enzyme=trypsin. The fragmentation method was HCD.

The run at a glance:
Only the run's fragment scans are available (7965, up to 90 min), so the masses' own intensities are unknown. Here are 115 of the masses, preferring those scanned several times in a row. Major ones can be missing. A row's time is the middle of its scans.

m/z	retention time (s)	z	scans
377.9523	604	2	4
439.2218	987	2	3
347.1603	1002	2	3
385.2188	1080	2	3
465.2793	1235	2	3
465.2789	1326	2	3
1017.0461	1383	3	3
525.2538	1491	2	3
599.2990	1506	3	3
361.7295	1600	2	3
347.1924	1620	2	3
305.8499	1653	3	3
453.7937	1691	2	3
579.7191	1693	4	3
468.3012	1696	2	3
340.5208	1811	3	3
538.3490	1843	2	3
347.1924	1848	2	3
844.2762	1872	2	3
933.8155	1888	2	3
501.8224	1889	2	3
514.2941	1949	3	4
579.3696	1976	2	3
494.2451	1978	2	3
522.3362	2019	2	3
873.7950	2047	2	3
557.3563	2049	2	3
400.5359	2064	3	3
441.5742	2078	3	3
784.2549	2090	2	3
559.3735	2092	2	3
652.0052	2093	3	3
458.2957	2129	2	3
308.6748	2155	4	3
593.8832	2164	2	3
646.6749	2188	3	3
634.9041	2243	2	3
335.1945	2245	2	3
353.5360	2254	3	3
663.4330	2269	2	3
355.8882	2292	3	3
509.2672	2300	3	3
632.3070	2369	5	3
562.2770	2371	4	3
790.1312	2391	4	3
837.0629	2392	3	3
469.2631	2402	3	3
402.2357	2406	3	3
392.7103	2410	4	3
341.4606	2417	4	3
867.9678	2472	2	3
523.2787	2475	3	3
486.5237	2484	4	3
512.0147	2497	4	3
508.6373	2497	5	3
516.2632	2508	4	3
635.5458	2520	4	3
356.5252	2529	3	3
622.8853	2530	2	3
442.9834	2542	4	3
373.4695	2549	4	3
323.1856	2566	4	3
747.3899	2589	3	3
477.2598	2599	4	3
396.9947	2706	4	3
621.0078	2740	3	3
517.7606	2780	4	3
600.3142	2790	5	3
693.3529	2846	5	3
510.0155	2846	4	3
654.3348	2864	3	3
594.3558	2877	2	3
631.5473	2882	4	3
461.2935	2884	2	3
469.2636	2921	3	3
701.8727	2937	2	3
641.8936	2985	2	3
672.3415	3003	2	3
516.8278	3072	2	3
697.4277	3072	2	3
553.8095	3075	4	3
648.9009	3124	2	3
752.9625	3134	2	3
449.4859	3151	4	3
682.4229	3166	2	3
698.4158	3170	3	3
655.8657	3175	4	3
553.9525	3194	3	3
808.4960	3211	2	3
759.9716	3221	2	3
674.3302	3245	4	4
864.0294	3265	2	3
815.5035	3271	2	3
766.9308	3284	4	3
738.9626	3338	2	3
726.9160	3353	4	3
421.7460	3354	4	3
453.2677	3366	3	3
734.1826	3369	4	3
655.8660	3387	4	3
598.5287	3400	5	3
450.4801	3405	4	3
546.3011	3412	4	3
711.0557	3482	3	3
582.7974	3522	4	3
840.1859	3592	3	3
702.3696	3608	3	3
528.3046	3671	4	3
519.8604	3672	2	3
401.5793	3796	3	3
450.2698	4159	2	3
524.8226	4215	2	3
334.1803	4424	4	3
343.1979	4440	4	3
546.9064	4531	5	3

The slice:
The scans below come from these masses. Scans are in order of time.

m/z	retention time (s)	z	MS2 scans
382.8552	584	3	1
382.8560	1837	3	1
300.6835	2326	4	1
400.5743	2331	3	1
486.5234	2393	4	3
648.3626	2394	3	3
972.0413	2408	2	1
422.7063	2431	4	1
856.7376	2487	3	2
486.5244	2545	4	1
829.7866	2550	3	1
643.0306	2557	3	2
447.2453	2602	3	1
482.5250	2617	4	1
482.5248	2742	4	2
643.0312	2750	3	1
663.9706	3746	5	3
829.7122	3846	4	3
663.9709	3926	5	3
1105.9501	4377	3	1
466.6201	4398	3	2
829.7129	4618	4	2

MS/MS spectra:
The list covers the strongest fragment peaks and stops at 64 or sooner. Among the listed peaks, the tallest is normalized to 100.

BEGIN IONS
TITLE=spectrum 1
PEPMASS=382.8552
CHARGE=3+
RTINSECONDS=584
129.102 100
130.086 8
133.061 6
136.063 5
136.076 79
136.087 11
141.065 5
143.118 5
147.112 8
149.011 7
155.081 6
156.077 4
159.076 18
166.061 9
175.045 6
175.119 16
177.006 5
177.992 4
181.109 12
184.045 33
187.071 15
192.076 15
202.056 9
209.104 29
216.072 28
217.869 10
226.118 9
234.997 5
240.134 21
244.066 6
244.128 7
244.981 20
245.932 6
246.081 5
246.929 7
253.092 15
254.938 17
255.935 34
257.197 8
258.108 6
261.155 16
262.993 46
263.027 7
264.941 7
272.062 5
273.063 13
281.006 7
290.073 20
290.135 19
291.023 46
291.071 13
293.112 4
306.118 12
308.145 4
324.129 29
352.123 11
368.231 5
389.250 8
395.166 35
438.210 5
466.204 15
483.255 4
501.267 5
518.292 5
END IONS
Annotation:
mz,ion
133.061,y1
261.155,y2
389.250,y3
518.292,y4
209.104,b2
324.129,b3
395.166,b4
466.204,b5
244.128,y2-17
501.267,y4-17
306.118,b3-18
181.109,a2
438.210,a5
258.108,internal DAA
136.076,Y immonium
Match: AHDAAYEKKN [99%]

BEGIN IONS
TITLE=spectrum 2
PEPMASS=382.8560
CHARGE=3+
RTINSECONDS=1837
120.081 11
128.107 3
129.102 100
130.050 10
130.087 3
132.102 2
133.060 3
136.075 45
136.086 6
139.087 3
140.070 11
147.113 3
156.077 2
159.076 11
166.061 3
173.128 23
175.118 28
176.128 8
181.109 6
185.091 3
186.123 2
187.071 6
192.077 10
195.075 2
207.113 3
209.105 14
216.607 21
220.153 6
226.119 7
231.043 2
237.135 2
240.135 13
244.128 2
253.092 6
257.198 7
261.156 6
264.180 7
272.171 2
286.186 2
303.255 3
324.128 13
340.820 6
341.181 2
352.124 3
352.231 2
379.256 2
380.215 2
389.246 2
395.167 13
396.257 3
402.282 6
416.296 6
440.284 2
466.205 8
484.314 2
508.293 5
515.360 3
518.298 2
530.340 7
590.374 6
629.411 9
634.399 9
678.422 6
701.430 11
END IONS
The same precursor as scan 1, but 21 min later. Recurring here: that scan's b2, b3, b4, b5, y1, y2, y3 and y4.
Annotation:
mz,ion
133.060,y1
261.156,y2
389.246,y3
518.298,y4
341.181,y5(2+)
209.105,b2
324.128,b3
395.167,b4
466.205,b5
244.128,y2-17
181.109,a2
136.075,Y immonium
Match: AHDAAYEKKN [99%]

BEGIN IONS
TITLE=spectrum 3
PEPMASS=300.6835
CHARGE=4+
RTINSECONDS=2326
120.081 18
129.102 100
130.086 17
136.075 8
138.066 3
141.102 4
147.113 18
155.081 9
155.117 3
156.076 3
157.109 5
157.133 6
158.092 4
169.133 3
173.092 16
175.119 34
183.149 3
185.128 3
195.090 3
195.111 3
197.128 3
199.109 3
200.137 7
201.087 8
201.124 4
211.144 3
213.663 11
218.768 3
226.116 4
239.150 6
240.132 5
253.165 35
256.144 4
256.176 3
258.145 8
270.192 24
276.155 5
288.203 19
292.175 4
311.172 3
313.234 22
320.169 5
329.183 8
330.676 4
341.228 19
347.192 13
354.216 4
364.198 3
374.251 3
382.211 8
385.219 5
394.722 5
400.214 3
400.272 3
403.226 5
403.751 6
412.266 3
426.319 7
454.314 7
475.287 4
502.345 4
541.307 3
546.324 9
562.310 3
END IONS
Annotation:
mz,ion
147.113,y1
276.155,y2
347.192,y3
475.287,y4
546.324,y5
270.192,b2
341.228,b3
454.314,b4
129.102,y1-18
130.086,y1-17
258.145,y2-18
329.183,y3-18
253.165,b2-17
354.216,b7-18(2+)
313.234,a3
426.319,a4
412.266,internal RALA
Match: LRALAEAKAEK [99%]

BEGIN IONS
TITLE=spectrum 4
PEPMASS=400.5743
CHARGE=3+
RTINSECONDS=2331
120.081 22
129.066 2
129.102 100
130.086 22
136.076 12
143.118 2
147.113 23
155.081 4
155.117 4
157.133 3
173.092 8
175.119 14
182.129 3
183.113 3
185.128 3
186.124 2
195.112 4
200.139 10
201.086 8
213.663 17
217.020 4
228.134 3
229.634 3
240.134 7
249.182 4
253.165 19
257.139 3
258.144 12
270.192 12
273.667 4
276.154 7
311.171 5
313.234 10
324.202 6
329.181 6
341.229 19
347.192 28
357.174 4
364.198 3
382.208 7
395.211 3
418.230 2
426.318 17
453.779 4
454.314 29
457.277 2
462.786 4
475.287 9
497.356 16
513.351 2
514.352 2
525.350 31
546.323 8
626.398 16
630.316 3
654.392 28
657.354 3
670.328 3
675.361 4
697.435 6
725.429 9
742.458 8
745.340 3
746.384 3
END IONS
The same neutral mass as scan 3, at another charge and at about the same time. The peaks in common include scan 3's b2, b3, b4, y1, y2, y3, y4 and y5.
Annotation:
mz,ion
147.113,y1
276.154,y2
347.192,y3
475.287,y4
546.323,y5
273.667,y5(2+)
675.361,y6
270.192,b2
341.229,b3
454.314,b4
525.350,b5
654.392,b6
725.429,b7
462.786,b9(2+)
129.102,y1-18
130.086,y1-17
258.144,y2-18
329.181,y3-18
457.277,y4-18
229.634,y4-17(2+)
657.354,y6-18
253.165,b2-17
324.202,b3-17
453.779,b9-18(2+)
313.234,a3
426.318,a4
497.356,a5
626.398,a6
697.435,a7
157.133,internal AL-28
173.092,internal AE-28
185.128,internal AL
200.139,internal AK
201.086,internal AE
Match: LRALAEAKAEK [99%]

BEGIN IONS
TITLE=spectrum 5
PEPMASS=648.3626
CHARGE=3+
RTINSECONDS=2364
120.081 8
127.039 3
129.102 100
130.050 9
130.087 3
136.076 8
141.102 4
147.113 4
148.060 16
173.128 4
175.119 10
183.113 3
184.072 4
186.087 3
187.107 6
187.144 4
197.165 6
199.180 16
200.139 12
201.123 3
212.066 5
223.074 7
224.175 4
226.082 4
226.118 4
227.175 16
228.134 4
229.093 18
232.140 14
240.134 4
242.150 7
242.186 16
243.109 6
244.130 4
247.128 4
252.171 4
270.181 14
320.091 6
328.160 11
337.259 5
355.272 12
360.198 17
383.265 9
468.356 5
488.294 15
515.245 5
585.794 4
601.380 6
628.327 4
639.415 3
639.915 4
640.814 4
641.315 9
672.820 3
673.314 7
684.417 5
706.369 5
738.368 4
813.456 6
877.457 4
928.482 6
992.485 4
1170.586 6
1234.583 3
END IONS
Annotation:
mz,ion
175.119,y1
232.140,y2
360.198,y3
488.294,y4
601.380,y5
877.457,y7
992.485,y8
1234.583,y10
738.368,y12(2+)
242.186,b2
355.272,b3
468.356,b4
684.417,y6-64
813.456,y7-64
928.482,y8-64
1170.586,y10-64
672.820,y11-18(2+)
673.314,y11-17(2+)
706.369,y12-64(2+)
224.175,b2-18
337.259,b3-18
Match: IKLLIQNQDEM(+15.99)IKQGR [98%]

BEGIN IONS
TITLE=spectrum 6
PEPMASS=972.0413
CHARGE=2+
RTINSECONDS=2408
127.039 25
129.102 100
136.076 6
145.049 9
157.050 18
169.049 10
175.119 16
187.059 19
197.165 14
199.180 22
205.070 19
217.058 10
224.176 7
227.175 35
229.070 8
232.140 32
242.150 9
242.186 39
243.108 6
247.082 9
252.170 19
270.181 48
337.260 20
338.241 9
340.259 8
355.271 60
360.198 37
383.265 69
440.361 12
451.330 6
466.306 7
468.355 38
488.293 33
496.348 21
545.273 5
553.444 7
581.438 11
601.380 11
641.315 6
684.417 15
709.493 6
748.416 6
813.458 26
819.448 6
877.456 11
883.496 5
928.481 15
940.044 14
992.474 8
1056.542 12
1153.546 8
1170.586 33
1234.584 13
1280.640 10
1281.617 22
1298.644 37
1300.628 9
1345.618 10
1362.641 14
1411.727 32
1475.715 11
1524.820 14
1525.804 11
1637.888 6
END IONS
Same neutral mass as scan 5, in a different charge state. The peaks in common include that scan's y1, y2, y3, y4, y5, y7, y8 and y10.
Annotation:
mz,ion
175.119,y1
232.140,y2
360.198,y3
488.293,y4
601.380,y5
748.416,y6
877.456,y7
992.474,y8
1234.584,y10
1362.641,y11
1475.715,y12
242.186,b2
355.271,b3
468.355,b4
581.438,b5
709.493,b6
684.417,y6-64
813.458,y7-64
928.481,y8-64
1056.542,y9-64
1170.586,y10-64
1298.644,y11-64
1345.618,y11-17
1411.727,y12-64
1524.820,y13-64
1637.888,y14-64
224.176,b2-18
337.260,b3-18
338.241,b3-17
451.330,b4-17
440.361,a4
553.444,a5
940.044,prec-64(2+)
340.259,internal LLI
Match: IKLLIQNQDEM(+15.99)IKQGR [98%]

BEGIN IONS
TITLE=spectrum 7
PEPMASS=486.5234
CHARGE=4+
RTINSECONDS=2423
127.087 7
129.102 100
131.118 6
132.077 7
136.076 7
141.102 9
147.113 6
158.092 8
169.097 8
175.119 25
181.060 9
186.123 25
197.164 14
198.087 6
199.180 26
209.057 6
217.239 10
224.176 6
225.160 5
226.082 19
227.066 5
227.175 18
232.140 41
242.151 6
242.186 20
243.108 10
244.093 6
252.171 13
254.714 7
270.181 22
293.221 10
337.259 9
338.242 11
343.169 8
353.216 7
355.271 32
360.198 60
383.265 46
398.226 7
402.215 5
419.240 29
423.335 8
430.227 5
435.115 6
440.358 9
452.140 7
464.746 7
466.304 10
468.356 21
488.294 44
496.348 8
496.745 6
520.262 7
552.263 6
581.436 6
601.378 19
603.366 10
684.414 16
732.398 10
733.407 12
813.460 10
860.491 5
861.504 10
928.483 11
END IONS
Same neutral mass as scan 5, in a different charge state. Shared peaks include that scan's b2, b3, b4, y1, y2, y3, y4 and y5.
Annotation:
mz,ion
175.119,y1
232.140,y2
360.198,y3
488.294,y4
601.378,y5
496.745,y8(2+)
242.186,b2
355.271,b3
468.356,b4
581.436,b5
158.092,y1-17
343.169,y3-17
684.414,y6-64
813.460,y7-64
430.227,y7-18(2+)
928.483,y8-64
464.746,y8-64(2+)
552.263,y9-17(2+)
224.176,b2-18
225.160,b2-17
337.259,b3-18
338.242,b3-17
440.358,a4
Match: IKLLIQNQDEM(+15.99)IKQGR [98%]

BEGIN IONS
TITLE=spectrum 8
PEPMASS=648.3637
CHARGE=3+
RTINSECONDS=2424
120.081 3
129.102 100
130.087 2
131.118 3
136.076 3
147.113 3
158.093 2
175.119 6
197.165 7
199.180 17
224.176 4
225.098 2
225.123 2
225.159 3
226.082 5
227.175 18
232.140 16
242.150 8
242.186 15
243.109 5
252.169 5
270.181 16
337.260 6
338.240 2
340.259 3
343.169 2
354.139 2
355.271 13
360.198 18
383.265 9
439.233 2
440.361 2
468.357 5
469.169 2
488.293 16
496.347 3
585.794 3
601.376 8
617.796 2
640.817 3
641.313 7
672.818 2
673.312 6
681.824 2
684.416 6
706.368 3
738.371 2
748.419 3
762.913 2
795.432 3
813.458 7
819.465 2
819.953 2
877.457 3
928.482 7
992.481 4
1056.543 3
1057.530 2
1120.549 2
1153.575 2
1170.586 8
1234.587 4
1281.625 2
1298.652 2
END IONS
Same neutral mass as scan 6, at another charge and at about the same time. Recurring here: that scan's y2, y3, y4, y5, y6, y7, y8 and y10.
Annotation:
mz,ion
175.119,y1
232.140,y2
360.198,y3
488.293,y4
601.376,y5
748.419,y6
877.457,y7
439.233,y7(2+)
992.481,y8
1120.549,y9
1234.587,y10
617.796,y10(2+)
681.824,y11(2+)
738.371,y12(2+)
242.186,b2
355.271,b3
468.357,b4
158.093,y1-17
343.169,y3-17
684.416,y6-64
813.458,y7-64
928.482,y8-64
1056.543,y9-64
1170.586,y10-64
585.794,y10-64(2+)
1298.652,y11-64
672.818,y11-18(2+)
673.312,y11-17(2+)
706.368,y12-64(2+)
224.176,b2-18
225.159,b2-17
337.260,b3-18
338.240,b3-17
440.361,a4
340.259,internal LLI
Match: IKLLIQNQDEM(+15.99)IKQGR [98%]

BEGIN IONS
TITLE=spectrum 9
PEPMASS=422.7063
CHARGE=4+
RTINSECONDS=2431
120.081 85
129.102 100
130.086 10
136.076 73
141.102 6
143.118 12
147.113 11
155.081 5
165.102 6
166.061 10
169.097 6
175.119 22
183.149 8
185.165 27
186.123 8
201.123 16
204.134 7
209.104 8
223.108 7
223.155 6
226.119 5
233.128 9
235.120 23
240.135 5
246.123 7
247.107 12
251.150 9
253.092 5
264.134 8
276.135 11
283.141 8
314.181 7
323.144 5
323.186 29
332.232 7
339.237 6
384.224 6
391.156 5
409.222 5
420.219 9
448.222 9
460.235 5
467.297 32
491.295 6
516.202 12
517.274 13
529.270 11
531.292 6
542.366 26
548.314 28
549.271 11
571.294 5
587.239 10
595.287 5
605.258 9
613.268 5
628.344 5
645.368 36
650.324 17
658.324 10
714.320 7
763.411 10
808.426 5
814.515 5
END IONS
Annotation:
mz,ion
147.113,y1
491.295,y4
548.314,y5
645.368,y6
323.186,y6(2+)
808.426,y7
276.135,b2
605.258,b5
129.102,y1-18
130.086,y1-17
531.292,y5-17
628.344,y6-17
314.181,y6-18(2+)
460.235,y8-17(2+)
120.081,F immonium
136.076,Y immonium
Match: M(+15.99)KDVDFQYPGTSRK [99%]

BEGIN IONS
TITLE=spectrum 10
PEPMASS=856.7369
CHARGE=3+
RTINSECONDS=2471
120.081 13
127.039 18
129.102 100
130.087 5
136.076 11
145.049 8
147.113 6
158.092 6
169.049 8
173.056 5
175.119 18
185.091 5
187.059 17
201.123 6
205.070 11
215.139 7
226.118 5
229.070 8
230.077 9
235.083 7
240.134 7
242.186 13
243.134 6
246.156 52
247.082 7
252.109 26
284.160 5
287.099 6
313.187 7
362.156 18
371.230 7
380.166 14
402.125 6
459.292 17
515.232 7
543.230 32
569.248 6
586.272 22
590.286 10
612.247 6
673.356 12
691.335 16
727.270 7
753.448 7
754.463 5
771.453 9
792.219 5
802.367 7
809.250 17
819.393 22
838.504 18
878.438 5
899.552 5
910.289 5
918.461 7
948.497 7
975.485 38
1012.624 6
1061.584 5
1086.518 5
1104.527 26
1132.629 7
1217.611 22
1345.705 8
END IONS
Annotation:
mz,ion
147.113,y1
459.292,y4
948.497,y9
1061.584,y10
1132.629,y11
173.056,b2
230.077,b3
287.099,b4
402.125,b5
129.102,y1-18
130.087,y1-17
120.081,F immonium
Match: DGGGDLTTNDDFDIALESATTPSKK [90%]

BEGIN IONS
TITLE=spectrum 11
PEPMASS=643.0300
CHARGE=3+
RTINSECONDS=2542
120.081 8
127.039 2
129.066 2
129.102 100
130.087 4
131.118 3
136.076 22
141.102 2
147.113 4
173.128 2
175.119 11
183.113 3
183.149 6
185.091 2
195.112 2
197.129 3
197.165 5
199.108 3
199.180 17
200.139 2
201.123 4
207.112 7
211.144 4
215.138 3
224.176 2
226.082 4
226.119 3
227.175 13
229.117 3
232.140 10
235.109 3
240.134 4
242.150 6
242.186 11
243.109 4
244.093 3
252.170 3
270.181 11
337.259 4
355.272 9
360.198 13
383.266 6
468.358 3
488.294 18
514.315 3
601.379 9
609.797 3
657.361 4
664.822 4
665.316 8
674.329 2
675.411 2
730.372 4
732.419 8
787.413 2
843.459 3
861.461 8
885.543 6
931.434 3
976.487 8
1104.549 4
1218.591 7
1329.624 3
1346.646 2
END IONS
Compared with scan 7, this peptide measures about 16.00 Da lighter. Recurring here: that scan's b2, b3, b4, y1, y2, y3, y4 and y5.
Annotation:
mz,ion
175.119,y1
232.140,y2
360.198,y3
488.294,y4
601.379,y5
732.419,y6
861.461,y7
976.487,y8
1104.549,y9
1218.591,y10
609.797,y10(2+)
1346.646,y11
730.372,y12(2+)
843.459,y14(2+)
242.186,b2
355.272,b3
468.358,b4
1329.624,y11-17
664.822,y11-18(2+)
665.316,y11-17(2+)
224.176,b2-18
337.259,b3-18
Match: IKLLIQNQDEMIKQGR [98%]

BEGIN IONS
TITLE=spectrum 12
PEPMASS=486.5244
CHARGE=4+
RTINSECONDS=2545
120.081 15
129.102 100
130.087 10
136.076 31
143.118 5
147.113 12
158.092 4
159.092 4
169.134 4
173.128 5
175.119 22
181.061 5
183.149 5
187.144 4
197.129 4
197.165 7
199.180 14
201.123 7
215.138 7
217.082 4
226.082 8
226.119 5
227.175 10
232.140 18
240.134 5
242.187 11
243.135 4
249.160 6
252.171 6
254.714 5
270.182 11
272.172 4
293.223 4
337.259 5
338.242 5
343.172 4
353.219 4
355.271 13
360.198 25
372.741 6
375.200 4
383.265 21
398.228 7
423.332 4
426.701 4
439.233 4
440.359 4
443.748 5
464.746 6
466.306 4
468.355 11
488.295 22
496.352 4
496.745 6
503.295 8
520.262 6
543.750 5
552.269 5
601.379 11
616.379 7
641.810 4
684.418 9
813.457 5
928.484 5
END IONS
Same neutral mass as scan 6, in a different charge state, but 2 min later. Shared peaks include that scan's b2, b3, b4, y1, y2, y3, y4 and y5.
Annotation:
mz,ion
175.119,y1
232.140,y2
360.198,y3
488.295,y4
601.379,y5
439.233,y7(2+)
496.745,y8(2+)
242.187,b2
355.271,b3
468.355,b4
158.092,y1-17
343.172,y3-17
684.418,y6-64
813.457,y7-64
928.484,y8-64
464.746,y8-64(2+)
337.259,b3-18
338.242,b3-17
169.134,b3-18(2+)
440.359,a4
Match: IKLLIQNQDEM(+15.99)IKQGR [98%]

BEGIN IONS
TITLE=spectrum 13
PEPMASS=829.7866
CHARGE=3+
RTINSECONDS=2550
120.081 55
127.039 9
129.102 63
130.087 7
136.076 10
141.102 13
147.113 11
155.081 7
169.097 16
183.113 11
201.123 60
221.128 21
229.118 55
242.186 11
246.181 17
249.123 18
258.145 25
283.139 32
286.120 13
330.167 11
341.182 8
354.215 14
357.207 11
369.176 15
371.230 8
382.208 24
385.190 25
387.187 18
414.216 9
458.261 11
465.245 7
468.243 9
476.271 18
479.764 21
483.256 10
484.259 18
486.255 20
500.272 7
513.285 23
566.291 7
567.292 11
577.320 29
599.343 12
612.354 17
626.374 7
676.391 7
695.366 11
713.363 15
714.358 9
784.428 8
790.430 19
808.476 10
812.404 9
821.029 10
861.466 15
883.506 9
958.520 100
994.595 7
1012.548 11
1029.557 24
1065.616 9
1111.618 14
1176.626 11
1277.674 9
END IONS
Annotation:
mz,ion
147.113,y1
246.181,y2
476.271,y4
577.320,y5
676.391,y6
790.430,y7
861.466,y8
958.520,y9
479.764,y9(2+)
1029.557,y10
1176.626,y11
1277.674,y12
229.118,b2
330.167,b3
387.187,b4
486.255,b5
599.343,b6
1012.548,b10
1111.618,b11
129.102,y1-18
130.087,y1-17
458.261,y4-18
369.176,b4-18
468.243,b5-18
201.123,a2
141.102,internal AP-28
155.081,internal PG
169.097,internal AP
221.128,internal TF-28
242.186,internal IK
249.123,internal TF
258.145,internal TGV
283.139,internal PAN
286.120,internal PGM
371.230,internal TGVI
382.208,internal PANV
385.190,internal PGMV
414.216,internal KPGM
483.256,internal PANVT
484.259,internal PGMVV
120.081,F immonium
Match: VETGVIKPGMVVTFAPANVTTEVK [99%]

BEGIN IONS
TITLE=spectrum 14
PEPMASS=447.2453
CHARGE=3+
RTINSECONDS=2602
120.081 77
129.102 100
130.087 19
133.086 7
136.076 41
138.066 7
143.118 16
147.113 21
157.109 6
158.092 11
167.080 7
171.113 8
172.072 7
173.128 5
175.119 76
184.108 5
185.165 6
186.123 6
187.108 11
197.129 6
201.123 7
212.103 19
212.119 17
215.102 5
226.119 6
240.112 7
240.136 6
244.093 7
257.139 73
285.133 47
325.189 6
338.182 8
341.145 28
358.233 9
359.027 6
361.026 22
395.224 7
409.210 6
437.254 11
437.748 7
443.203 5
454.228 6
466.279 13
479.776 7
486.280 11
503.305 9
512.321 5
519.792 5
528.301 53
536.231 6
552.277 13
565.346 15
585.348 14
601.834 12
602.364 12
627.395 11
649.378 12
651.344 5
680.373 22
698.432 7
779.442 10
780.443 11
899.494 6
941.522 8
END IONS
Annotation:
mz,ion
175.119,y1
503.305,y4
358.233,y6(2+)
479.776,y8(2+)
528.301,y9(2+)
601.834,y10(2+)
285.133,b2
157.109,y1-18
158.092,y1-17
486.280,y4-17
585.348,y5-17
698.432,y6-17
941.522,y8-17
519.792,y9-17(2+)
257.139,a2
143.118,internal VA-28
171.113,internal VA
184.108,internal PN-28
212.103,internal PN
244.093,internal NE
341.145,internal PNE
454.228,internal PNEI
120.081,F immonium
Match: HFPNEIVATRR [99%]

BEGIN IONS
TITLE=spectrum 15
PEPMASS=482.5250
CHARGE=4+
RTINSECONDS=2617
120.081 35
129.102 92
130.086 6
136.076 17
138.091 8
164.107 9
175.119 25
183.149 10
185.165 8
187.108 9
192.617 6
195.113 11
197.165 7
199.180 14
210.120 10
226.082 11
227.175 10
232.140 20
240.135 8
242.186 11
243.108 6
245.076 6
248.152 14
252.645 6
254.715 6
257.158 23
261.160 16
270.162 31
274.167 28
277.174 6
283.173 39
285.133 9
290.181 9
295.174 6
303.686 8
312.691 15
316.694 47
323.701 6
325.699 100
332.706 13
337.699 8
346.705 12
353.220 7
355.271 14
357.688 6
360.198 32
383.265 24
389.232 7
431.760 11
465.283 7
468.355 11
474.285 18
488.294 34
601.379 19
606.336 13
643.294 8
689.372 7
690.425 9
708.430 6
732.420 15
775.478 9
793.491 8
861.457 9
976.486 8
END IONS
Same neutral mass as scan 11, at another charge. The peaks in common include scan 11's y1, y2, y3, y4, y5, y6, y7 and y8.
Annotation:
mz,ion
175.119,y1
232.140,y2
360.198,y3
488.294,y4
601.379,y5
732.420,y6
861.457,y7
976.486,y8
242.186,b2
355.271,b3
468.355,b4
Match: IKLLIQNQDEMIKQGR [98%]

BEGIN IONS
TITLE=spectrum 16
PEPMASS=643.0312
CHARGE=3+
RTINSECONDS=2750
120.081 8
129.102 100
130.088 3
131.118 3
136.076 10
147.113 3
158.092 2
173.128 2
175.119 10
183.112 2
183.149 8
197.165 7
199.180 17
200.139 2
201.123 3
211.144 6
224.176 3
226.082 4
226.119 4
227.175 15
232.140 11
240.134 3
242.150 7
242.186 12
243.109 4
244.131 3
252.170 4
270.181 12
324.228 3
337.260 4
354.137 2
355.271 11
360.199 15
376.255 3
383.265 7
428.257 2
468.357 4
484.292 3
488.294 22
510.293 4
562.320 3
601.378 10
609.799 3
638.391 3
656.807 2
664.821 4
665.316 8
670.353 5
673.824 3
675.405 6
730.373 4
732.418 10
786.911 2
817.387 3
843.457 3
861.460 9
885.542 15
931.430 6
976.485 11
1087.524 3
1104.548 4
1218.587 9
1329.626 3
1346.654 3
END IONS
Same neutral mass as scan 15, at another charge, but 2 min later. Shared peaks include scan 15's y1, y2, y3, y4, y5, y6, y7 and y8.
Annotation:
mz,ion
175.119,y1
232.140,y2
360.199,y3
488.294,y4
601.378,y5
732.418,y6
861.460,y7
976.485,y8
1104.548,y9
1218.587,y10
609.799,y10(2+)
1346.654,y11
673.824,y11(2+)
730.373,y12(2+)
786.911,y13(2+)
843.457,y14(2+)
242.186,b2
355.271,b3
468.357,b4
158.092,y1-17
1087.524,y9-17
1329.626,y11-17
664.821,y11-18(2+)
665.316,y11-17(2+)
224.176,b2-18
337.260,b3-18
Match: IKLLIQNQDEMIKQGR [98%]

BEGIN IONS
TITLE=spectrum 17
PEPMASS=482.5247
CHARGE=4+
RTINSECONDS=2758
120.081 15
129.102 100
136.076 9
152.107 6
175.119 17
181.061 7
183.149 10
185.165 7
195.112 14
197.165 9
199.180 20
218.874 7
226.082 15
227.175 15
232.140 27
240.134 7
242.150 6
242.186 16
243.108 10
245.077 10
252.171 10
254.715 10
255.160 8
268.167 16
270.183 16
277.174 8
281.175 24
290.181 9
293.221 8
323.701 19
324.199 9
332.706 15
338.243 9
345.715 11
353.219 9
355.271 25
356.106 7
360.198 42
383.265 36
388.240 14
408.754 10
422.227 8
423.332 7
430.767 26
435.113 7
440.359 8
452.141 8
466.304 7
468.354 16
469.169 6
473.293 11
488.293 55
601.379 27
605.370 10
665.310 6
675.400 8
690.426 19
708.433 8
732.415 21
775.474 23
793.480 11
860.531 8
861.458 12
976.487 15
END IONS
Same precursor as scan 15, but 2 min later. The peaks in common include that scan's y1, y2, y3, y4, y5, y6, y7 and y8.
Annotation:
mz,ion
175.119,y1
232.140,y2
360.198,y3
488.293,y4
601.379,y5
732.415,y6
861.458,y7
976.487,y8
242.186,b2
355.271,b3
468.354,b4
422.227,y7-18(2+)
665.310,y11-17(2+)
338.243,b3-17
440.359,a4
Match: IKLLIQNQDEMIKQGR [98%]

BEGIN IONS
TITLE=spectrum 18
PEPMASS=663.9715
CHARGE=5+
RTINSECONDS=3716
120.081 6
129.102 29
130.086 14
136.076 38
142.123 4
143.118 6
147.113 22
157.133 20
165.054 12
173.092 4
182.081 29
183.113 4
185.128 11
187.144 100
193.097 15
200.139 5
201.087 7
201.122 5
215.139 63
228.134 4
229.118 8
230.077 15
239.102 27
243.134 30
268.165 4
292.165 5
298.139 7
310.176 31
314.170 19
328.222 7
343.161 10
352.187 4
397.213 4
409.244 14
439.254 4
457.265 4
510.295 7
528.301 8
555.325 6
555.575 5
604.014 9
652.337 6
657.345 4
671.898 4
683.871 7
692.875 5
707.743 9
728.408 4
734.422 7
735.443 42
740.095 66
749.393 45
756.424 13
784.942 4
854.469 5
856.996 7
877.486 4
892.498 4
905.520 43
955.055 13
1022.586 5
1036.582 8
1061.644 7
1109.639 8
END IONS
Annotation:
mz,ion
147.113,y1
310.176,y2
409.244,y3
652.337,y5
735.443,y12(2+)
707.743,y18(3+)
1109.639,y19(2+)
740.095,y19(3+)
892.498,y23(3+)
215.139,b2
328.222,b3
457.265,b4
528.301,b5
129.102,y1-18
130.086,y1-17
292.165,y2-18
439.254,b4-18
510.295,b5-18
187.144,a2
157.133,internal AI-28
173.092,internal EA-28
185.128,internal AI
200.139,internal NI-28
201.087,internal EA
201.122,internal ID-28
228.134,internal NI
229.118,internal ID
230.077,internal DN
243.134,internal LE
314.170,internal LEA
343.161,internal IDN
136.076,Y immonium
Match: TLLEAIDNIDPPVRPSDKPLRLPLQDVYK [90%]

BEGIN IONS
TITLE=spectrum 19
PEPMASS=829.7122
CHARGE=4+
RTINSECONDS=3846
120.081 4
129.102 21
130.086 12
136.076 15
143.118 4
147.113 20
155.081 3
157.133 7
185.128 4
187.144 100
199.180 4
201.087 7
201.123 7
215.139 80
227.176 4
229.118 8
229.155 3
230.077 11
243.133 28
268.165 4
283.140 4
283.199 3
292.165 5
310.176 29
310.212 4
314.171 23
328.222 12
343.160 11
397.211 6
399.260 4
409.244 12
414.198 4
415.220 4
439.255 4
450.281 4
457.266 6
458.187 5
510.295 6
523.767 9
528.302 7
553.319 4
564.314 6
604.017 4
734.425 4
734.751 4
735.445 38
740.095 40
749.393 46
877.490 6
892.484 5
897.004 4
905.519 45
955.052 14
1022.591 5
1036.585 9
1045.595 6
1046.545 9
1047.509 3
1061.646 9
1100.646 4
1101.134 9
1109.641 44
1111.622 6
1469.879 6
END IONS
The same neutral mass as scan 18, in a different charge state, but 2 min later. Shared peaks include scan 18's b5, y1, y2, y3, y12(2+), y19(2+), y19(3+) and y23(3+).
Annotation:
mz,ion
147.113,y1
310.176,y2
409.244,y3
1469.879,y12
735.445,y12(2+)
1109.641,y19(2+)
740.095,y19(3+)
892.484,y23(3+)
215.139,b2
328.222,b3
457.266,b4
528.302,b5
129.102,y1-18
130.086,y1-17
292.165,y2-18
1101.134,y19-17(2+)
310.212,b3-18
439.255,b4-18
510.295,b5-18
187.144,a2
157.133,internal AI-28
185.128,internal AI
199.180,internal LL-28
201.087,internal EA
201.123,internal ID-28
227.176,internal LL
229.118,internal ID
230.077,internal DN
243.133,internal LE
314.171,internal LEA
343.160,internal IDN
414.198,internal AIDN
450.281,internal PPVR
458.187,internal DNID
136.076,Y immonium
Match: TLLEAIDNIDPPVRPSDKPLRLPLQDVYK [90%]

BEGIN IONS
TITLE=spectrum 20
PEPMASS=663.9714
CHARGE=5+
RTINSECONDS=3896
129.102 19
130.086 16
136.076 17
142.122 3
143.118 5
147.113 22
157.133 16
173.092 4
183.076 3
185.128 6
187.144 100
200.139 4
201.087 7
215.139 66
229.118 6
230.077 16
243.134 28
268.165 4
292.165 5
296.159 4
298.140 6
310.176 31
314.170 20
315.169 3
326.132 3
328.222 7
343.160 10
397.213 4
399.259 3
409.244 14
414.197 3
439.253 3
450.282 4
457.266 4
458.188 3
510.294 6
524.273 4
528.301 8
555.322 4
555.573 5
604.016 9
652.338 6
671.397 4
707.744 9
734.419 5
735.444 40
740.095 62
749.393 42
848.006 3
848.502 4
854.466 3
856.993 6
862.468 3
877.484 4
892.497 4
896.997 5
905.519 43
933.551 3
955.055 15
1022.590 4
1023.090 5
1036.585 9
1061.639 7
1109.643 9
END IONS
Same precursor as scan 18, but 3 min later. Shared peaks include scan 18's y1, y2, y3, y12(2+), y18(3+), y19(2+), y19(3+) and y23(3+).
Annotation:
mz,ion
147.113,y1
310.176,y2
409.244,y3
524.273,y4
862.468,y7
671.397,y11(2+)
735.444,y12(2+)
707.744,y18(3+)
1109.643,y19(2+)
740.095,y19(3+)
892.497,y23(3+)
215.139,b2
328.222,b3
457.266,b4
528.301,b5
129.102,y1-18
130.086,y1-17
292.165,y2-18
439.253,b4-18
510.294,b5-18
187.144,a2
157.133,internal AI-28
173.092,internal EA-28
183.076,internal EA-18
185.128,internal AI
201.087,internal EA
229.118,internal ID
230.077,internal DN
243.134,internal LE
296.159,internal LEA-18
314.170,internal LEA
343.160,internal IDN
414.197,internal AIDN
450.282,internal PPVR
458.188,internal DNID
652.338,internal PVRPSD
136.076,Y immonium
Match: TLLEAIDNIDPPVRPSDKPLRLPLQDVYK [99%]

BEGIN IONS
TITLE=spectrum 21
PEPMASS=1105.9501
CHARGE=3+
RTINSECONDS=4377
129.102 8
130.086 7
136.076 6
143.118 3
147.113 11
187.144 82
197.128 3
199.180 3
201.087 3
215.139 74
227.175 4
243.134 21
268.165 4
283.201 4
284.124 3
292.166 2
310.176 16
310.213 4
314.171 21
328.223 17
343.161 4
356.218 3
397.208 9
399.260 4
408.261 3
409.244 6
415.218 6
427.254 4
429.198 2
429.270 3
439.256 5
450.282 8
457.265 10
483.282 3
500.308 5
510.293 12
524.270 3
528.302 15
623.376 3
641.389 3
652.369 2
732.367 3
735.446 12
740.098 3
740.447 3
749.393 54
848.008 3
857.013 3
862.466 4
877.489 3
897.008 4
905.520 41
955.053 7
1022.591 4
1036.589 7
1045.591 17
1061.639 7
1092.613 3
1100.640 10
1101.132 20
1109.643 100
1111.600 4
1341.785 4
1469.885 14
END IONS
The same neutral mass as scan 18, in a different charge state, but 11 min later. The peaks in common include that scan's b3, b4, b5, y1, y2, y3, y12(2+) and y19(2+).
Annotation:
mz,ion
147.113,y1
310.176,y2
409.244,y3
524.270,y4
862.466,y7
1341.785,y11
1469.885,y12
735.446,y12(2+)
1109.643,y19(2+)
215.139,b2
328.223,b3
457.265,b4
528.302,b5
641.389,b6
129.102,y1-18
130.086,y1-17
292.166,y2-18
1100.640,y19-18(2+)
1101.132,y19-17(2+)
197.128,b2-18
310.213,b3-18
439.256,b4-18
510.293,b5-18
623.376,b6-18
187.144,a2
429.270,a4
500.308,a5
199.180,internal LL-28
201.087,internal EA
227.175,internal LL
243.134,internal LE
314.171,internal LEA
343.161,internal IDN
356.218,internal LLE
427.254,internal LLEA
429.198,internal EAID
450.282,internal PPVR
136.076,Y immonium
Match: TLLEAIDNIDPPVRPSDKPLRLPLQDVYK [90%]

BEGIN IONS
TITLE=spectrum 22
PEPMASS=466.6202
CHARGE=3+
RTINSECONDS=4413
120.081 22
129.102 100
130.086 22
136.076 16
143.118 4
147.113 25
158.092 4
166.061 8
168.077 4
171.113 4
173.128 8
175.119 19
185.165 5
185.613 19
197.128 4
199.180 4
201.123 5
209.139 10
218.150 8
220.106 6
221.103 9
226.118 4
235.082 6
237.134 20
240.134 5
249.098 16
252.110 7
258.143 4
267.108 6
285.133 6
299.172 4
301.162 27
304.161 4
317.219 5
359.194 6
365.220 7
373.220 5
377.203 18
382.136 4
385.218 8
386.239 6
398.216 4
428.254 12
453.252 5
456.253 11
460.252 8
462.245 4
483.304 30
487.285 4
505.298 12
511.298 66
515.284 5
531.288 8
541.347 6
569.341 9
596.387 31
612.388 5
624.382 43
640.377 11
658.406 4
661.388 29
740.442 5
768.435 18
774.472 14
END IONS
Annotation:
mz,ion
147.113,y1
377.203,y3
505.298,y4
661.388,y6
774.472,y7
301.162,b3
398.216,b4
511.298,b5
624.382,b6
129.102,y1-18
130.086,y1-17
258.143,y2-18
359.194,y3-18
487.285,y4-18
483.304,a5
596.387,a6
386.239,internal GVKT
Match: RGSPLLIGVKTEK [99%]

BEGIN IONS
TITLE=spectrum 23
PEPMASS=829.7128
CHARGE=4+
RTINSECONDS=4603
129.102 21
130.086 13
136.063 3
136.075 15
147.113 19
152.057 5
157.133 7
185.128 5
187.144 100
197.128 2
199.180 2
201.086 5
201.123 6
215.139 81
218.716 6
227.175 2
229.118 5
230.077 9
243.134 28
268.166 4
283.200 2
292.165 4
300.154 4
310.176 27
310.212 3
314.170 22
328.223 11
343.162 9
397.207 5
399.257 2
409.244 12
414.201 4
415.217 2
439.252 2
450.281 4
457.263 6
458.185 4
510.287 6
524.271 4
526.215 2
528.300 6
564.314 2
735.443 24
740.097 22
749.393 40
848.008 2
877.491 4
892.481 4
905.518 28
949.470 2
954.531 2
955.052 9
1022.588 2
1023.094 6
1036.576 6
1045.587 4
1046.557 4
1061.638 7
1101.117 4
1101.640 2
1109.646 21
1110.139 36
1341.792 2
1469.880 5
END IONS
Same neutral mass as scan 18, at another charge, but 15 min later. The peaks in common include scan 18's b5, y1, y2, y3, y12(2+), y19(2+), y19(3+) and y23(3+).
Annotation:
mz,ion
147.113,y1
310.176,y2
409.244,y3
524.271,y4
1341.792,y11
1469.880,y12
735.443,y12(2+)
1109.646,y19(2+)
740.097,y19(3+)
892.481,y23(3+)
215.139,b2
328.223,b3
457.263,b4
528.300,b5
129.102,y1-18
130.086,y1-17
292.165,y2-18
954.531,y16-17(2+)
1101.117,y19-17(2+)
197.128,b2-18
310.212,b3-18
439.252,b4-18
510.287,b5-18
187.144,a2
157.133,internal AI-28
185.128,internal AI
199.180,internal LL-28
201.086,internal EA
201.123,internal ID-28
227.175,internal LL
229.118,internal ID
230.077,internal DN
243.134,internal LE
300.154,internal AID
314.170,internal LEA
343.162,internal IDN
414.201,internal AIDN
450.281,internal PPVR
458.185,internal DNID
136.075,Y immonium
1110.139,y19(2+) iso1
Match: TLLEAIDNIDPPVRPSDKPLRLPLQDVYK [90%]

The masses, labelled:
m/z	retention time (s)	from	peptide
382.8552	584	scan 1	AHDAAYEKKN
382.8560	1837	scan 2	AHDAAYEKKN
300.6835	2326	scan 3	LRALAEAKAEK
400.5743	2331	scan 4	LRALAEAKAEK
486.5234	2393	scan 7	IKLLIQNQDEM(+15.99)IKQGR
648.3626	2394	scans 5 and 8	IKLLIQNQDEM(+15.99)IKQGR
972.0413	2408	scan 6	IKLLIQNQDEM(+15.99)IKQGR
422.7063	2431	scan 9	M(+15.99)KDVDFQYPGTSRK
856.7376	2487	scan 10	DGGGDLTTNDDFDIALESATTPSKK
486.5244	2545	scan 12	IKLLIQNQDEM(+15.99)IKQGR
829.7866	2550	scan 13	VETGVIKPGMVVTFAPANVTTEVK
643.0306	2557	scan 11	IKLLIQNQDEMIKQGR
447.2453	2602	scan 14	HFPNEIVATRR
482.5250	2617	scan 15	IKLLIQNQDEMIKQGR
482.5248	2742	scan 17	IKLLIQNQDEMIKQGR
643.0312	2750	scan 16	IKLLIQNQDEMIKQGR
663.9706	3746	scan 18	TLLEAIDNIDPPVRPSDKPLRLPLQDVYK
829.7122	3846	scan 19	TLLEAIDNIDPPVRPSDKPLRLPLQDVYK
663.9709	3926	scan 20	TLLEAIDNIDPPVRPSDKPLRLPLQDVYK
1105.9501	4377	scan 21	TLLEAIDNIDPPVRPSDKPLRLPLQDVYK
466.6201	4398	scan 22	RGSPLLIGVKTEK
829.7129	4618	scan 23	TLLEAIDNIDPPVRPSDKPLRLPLQDVYK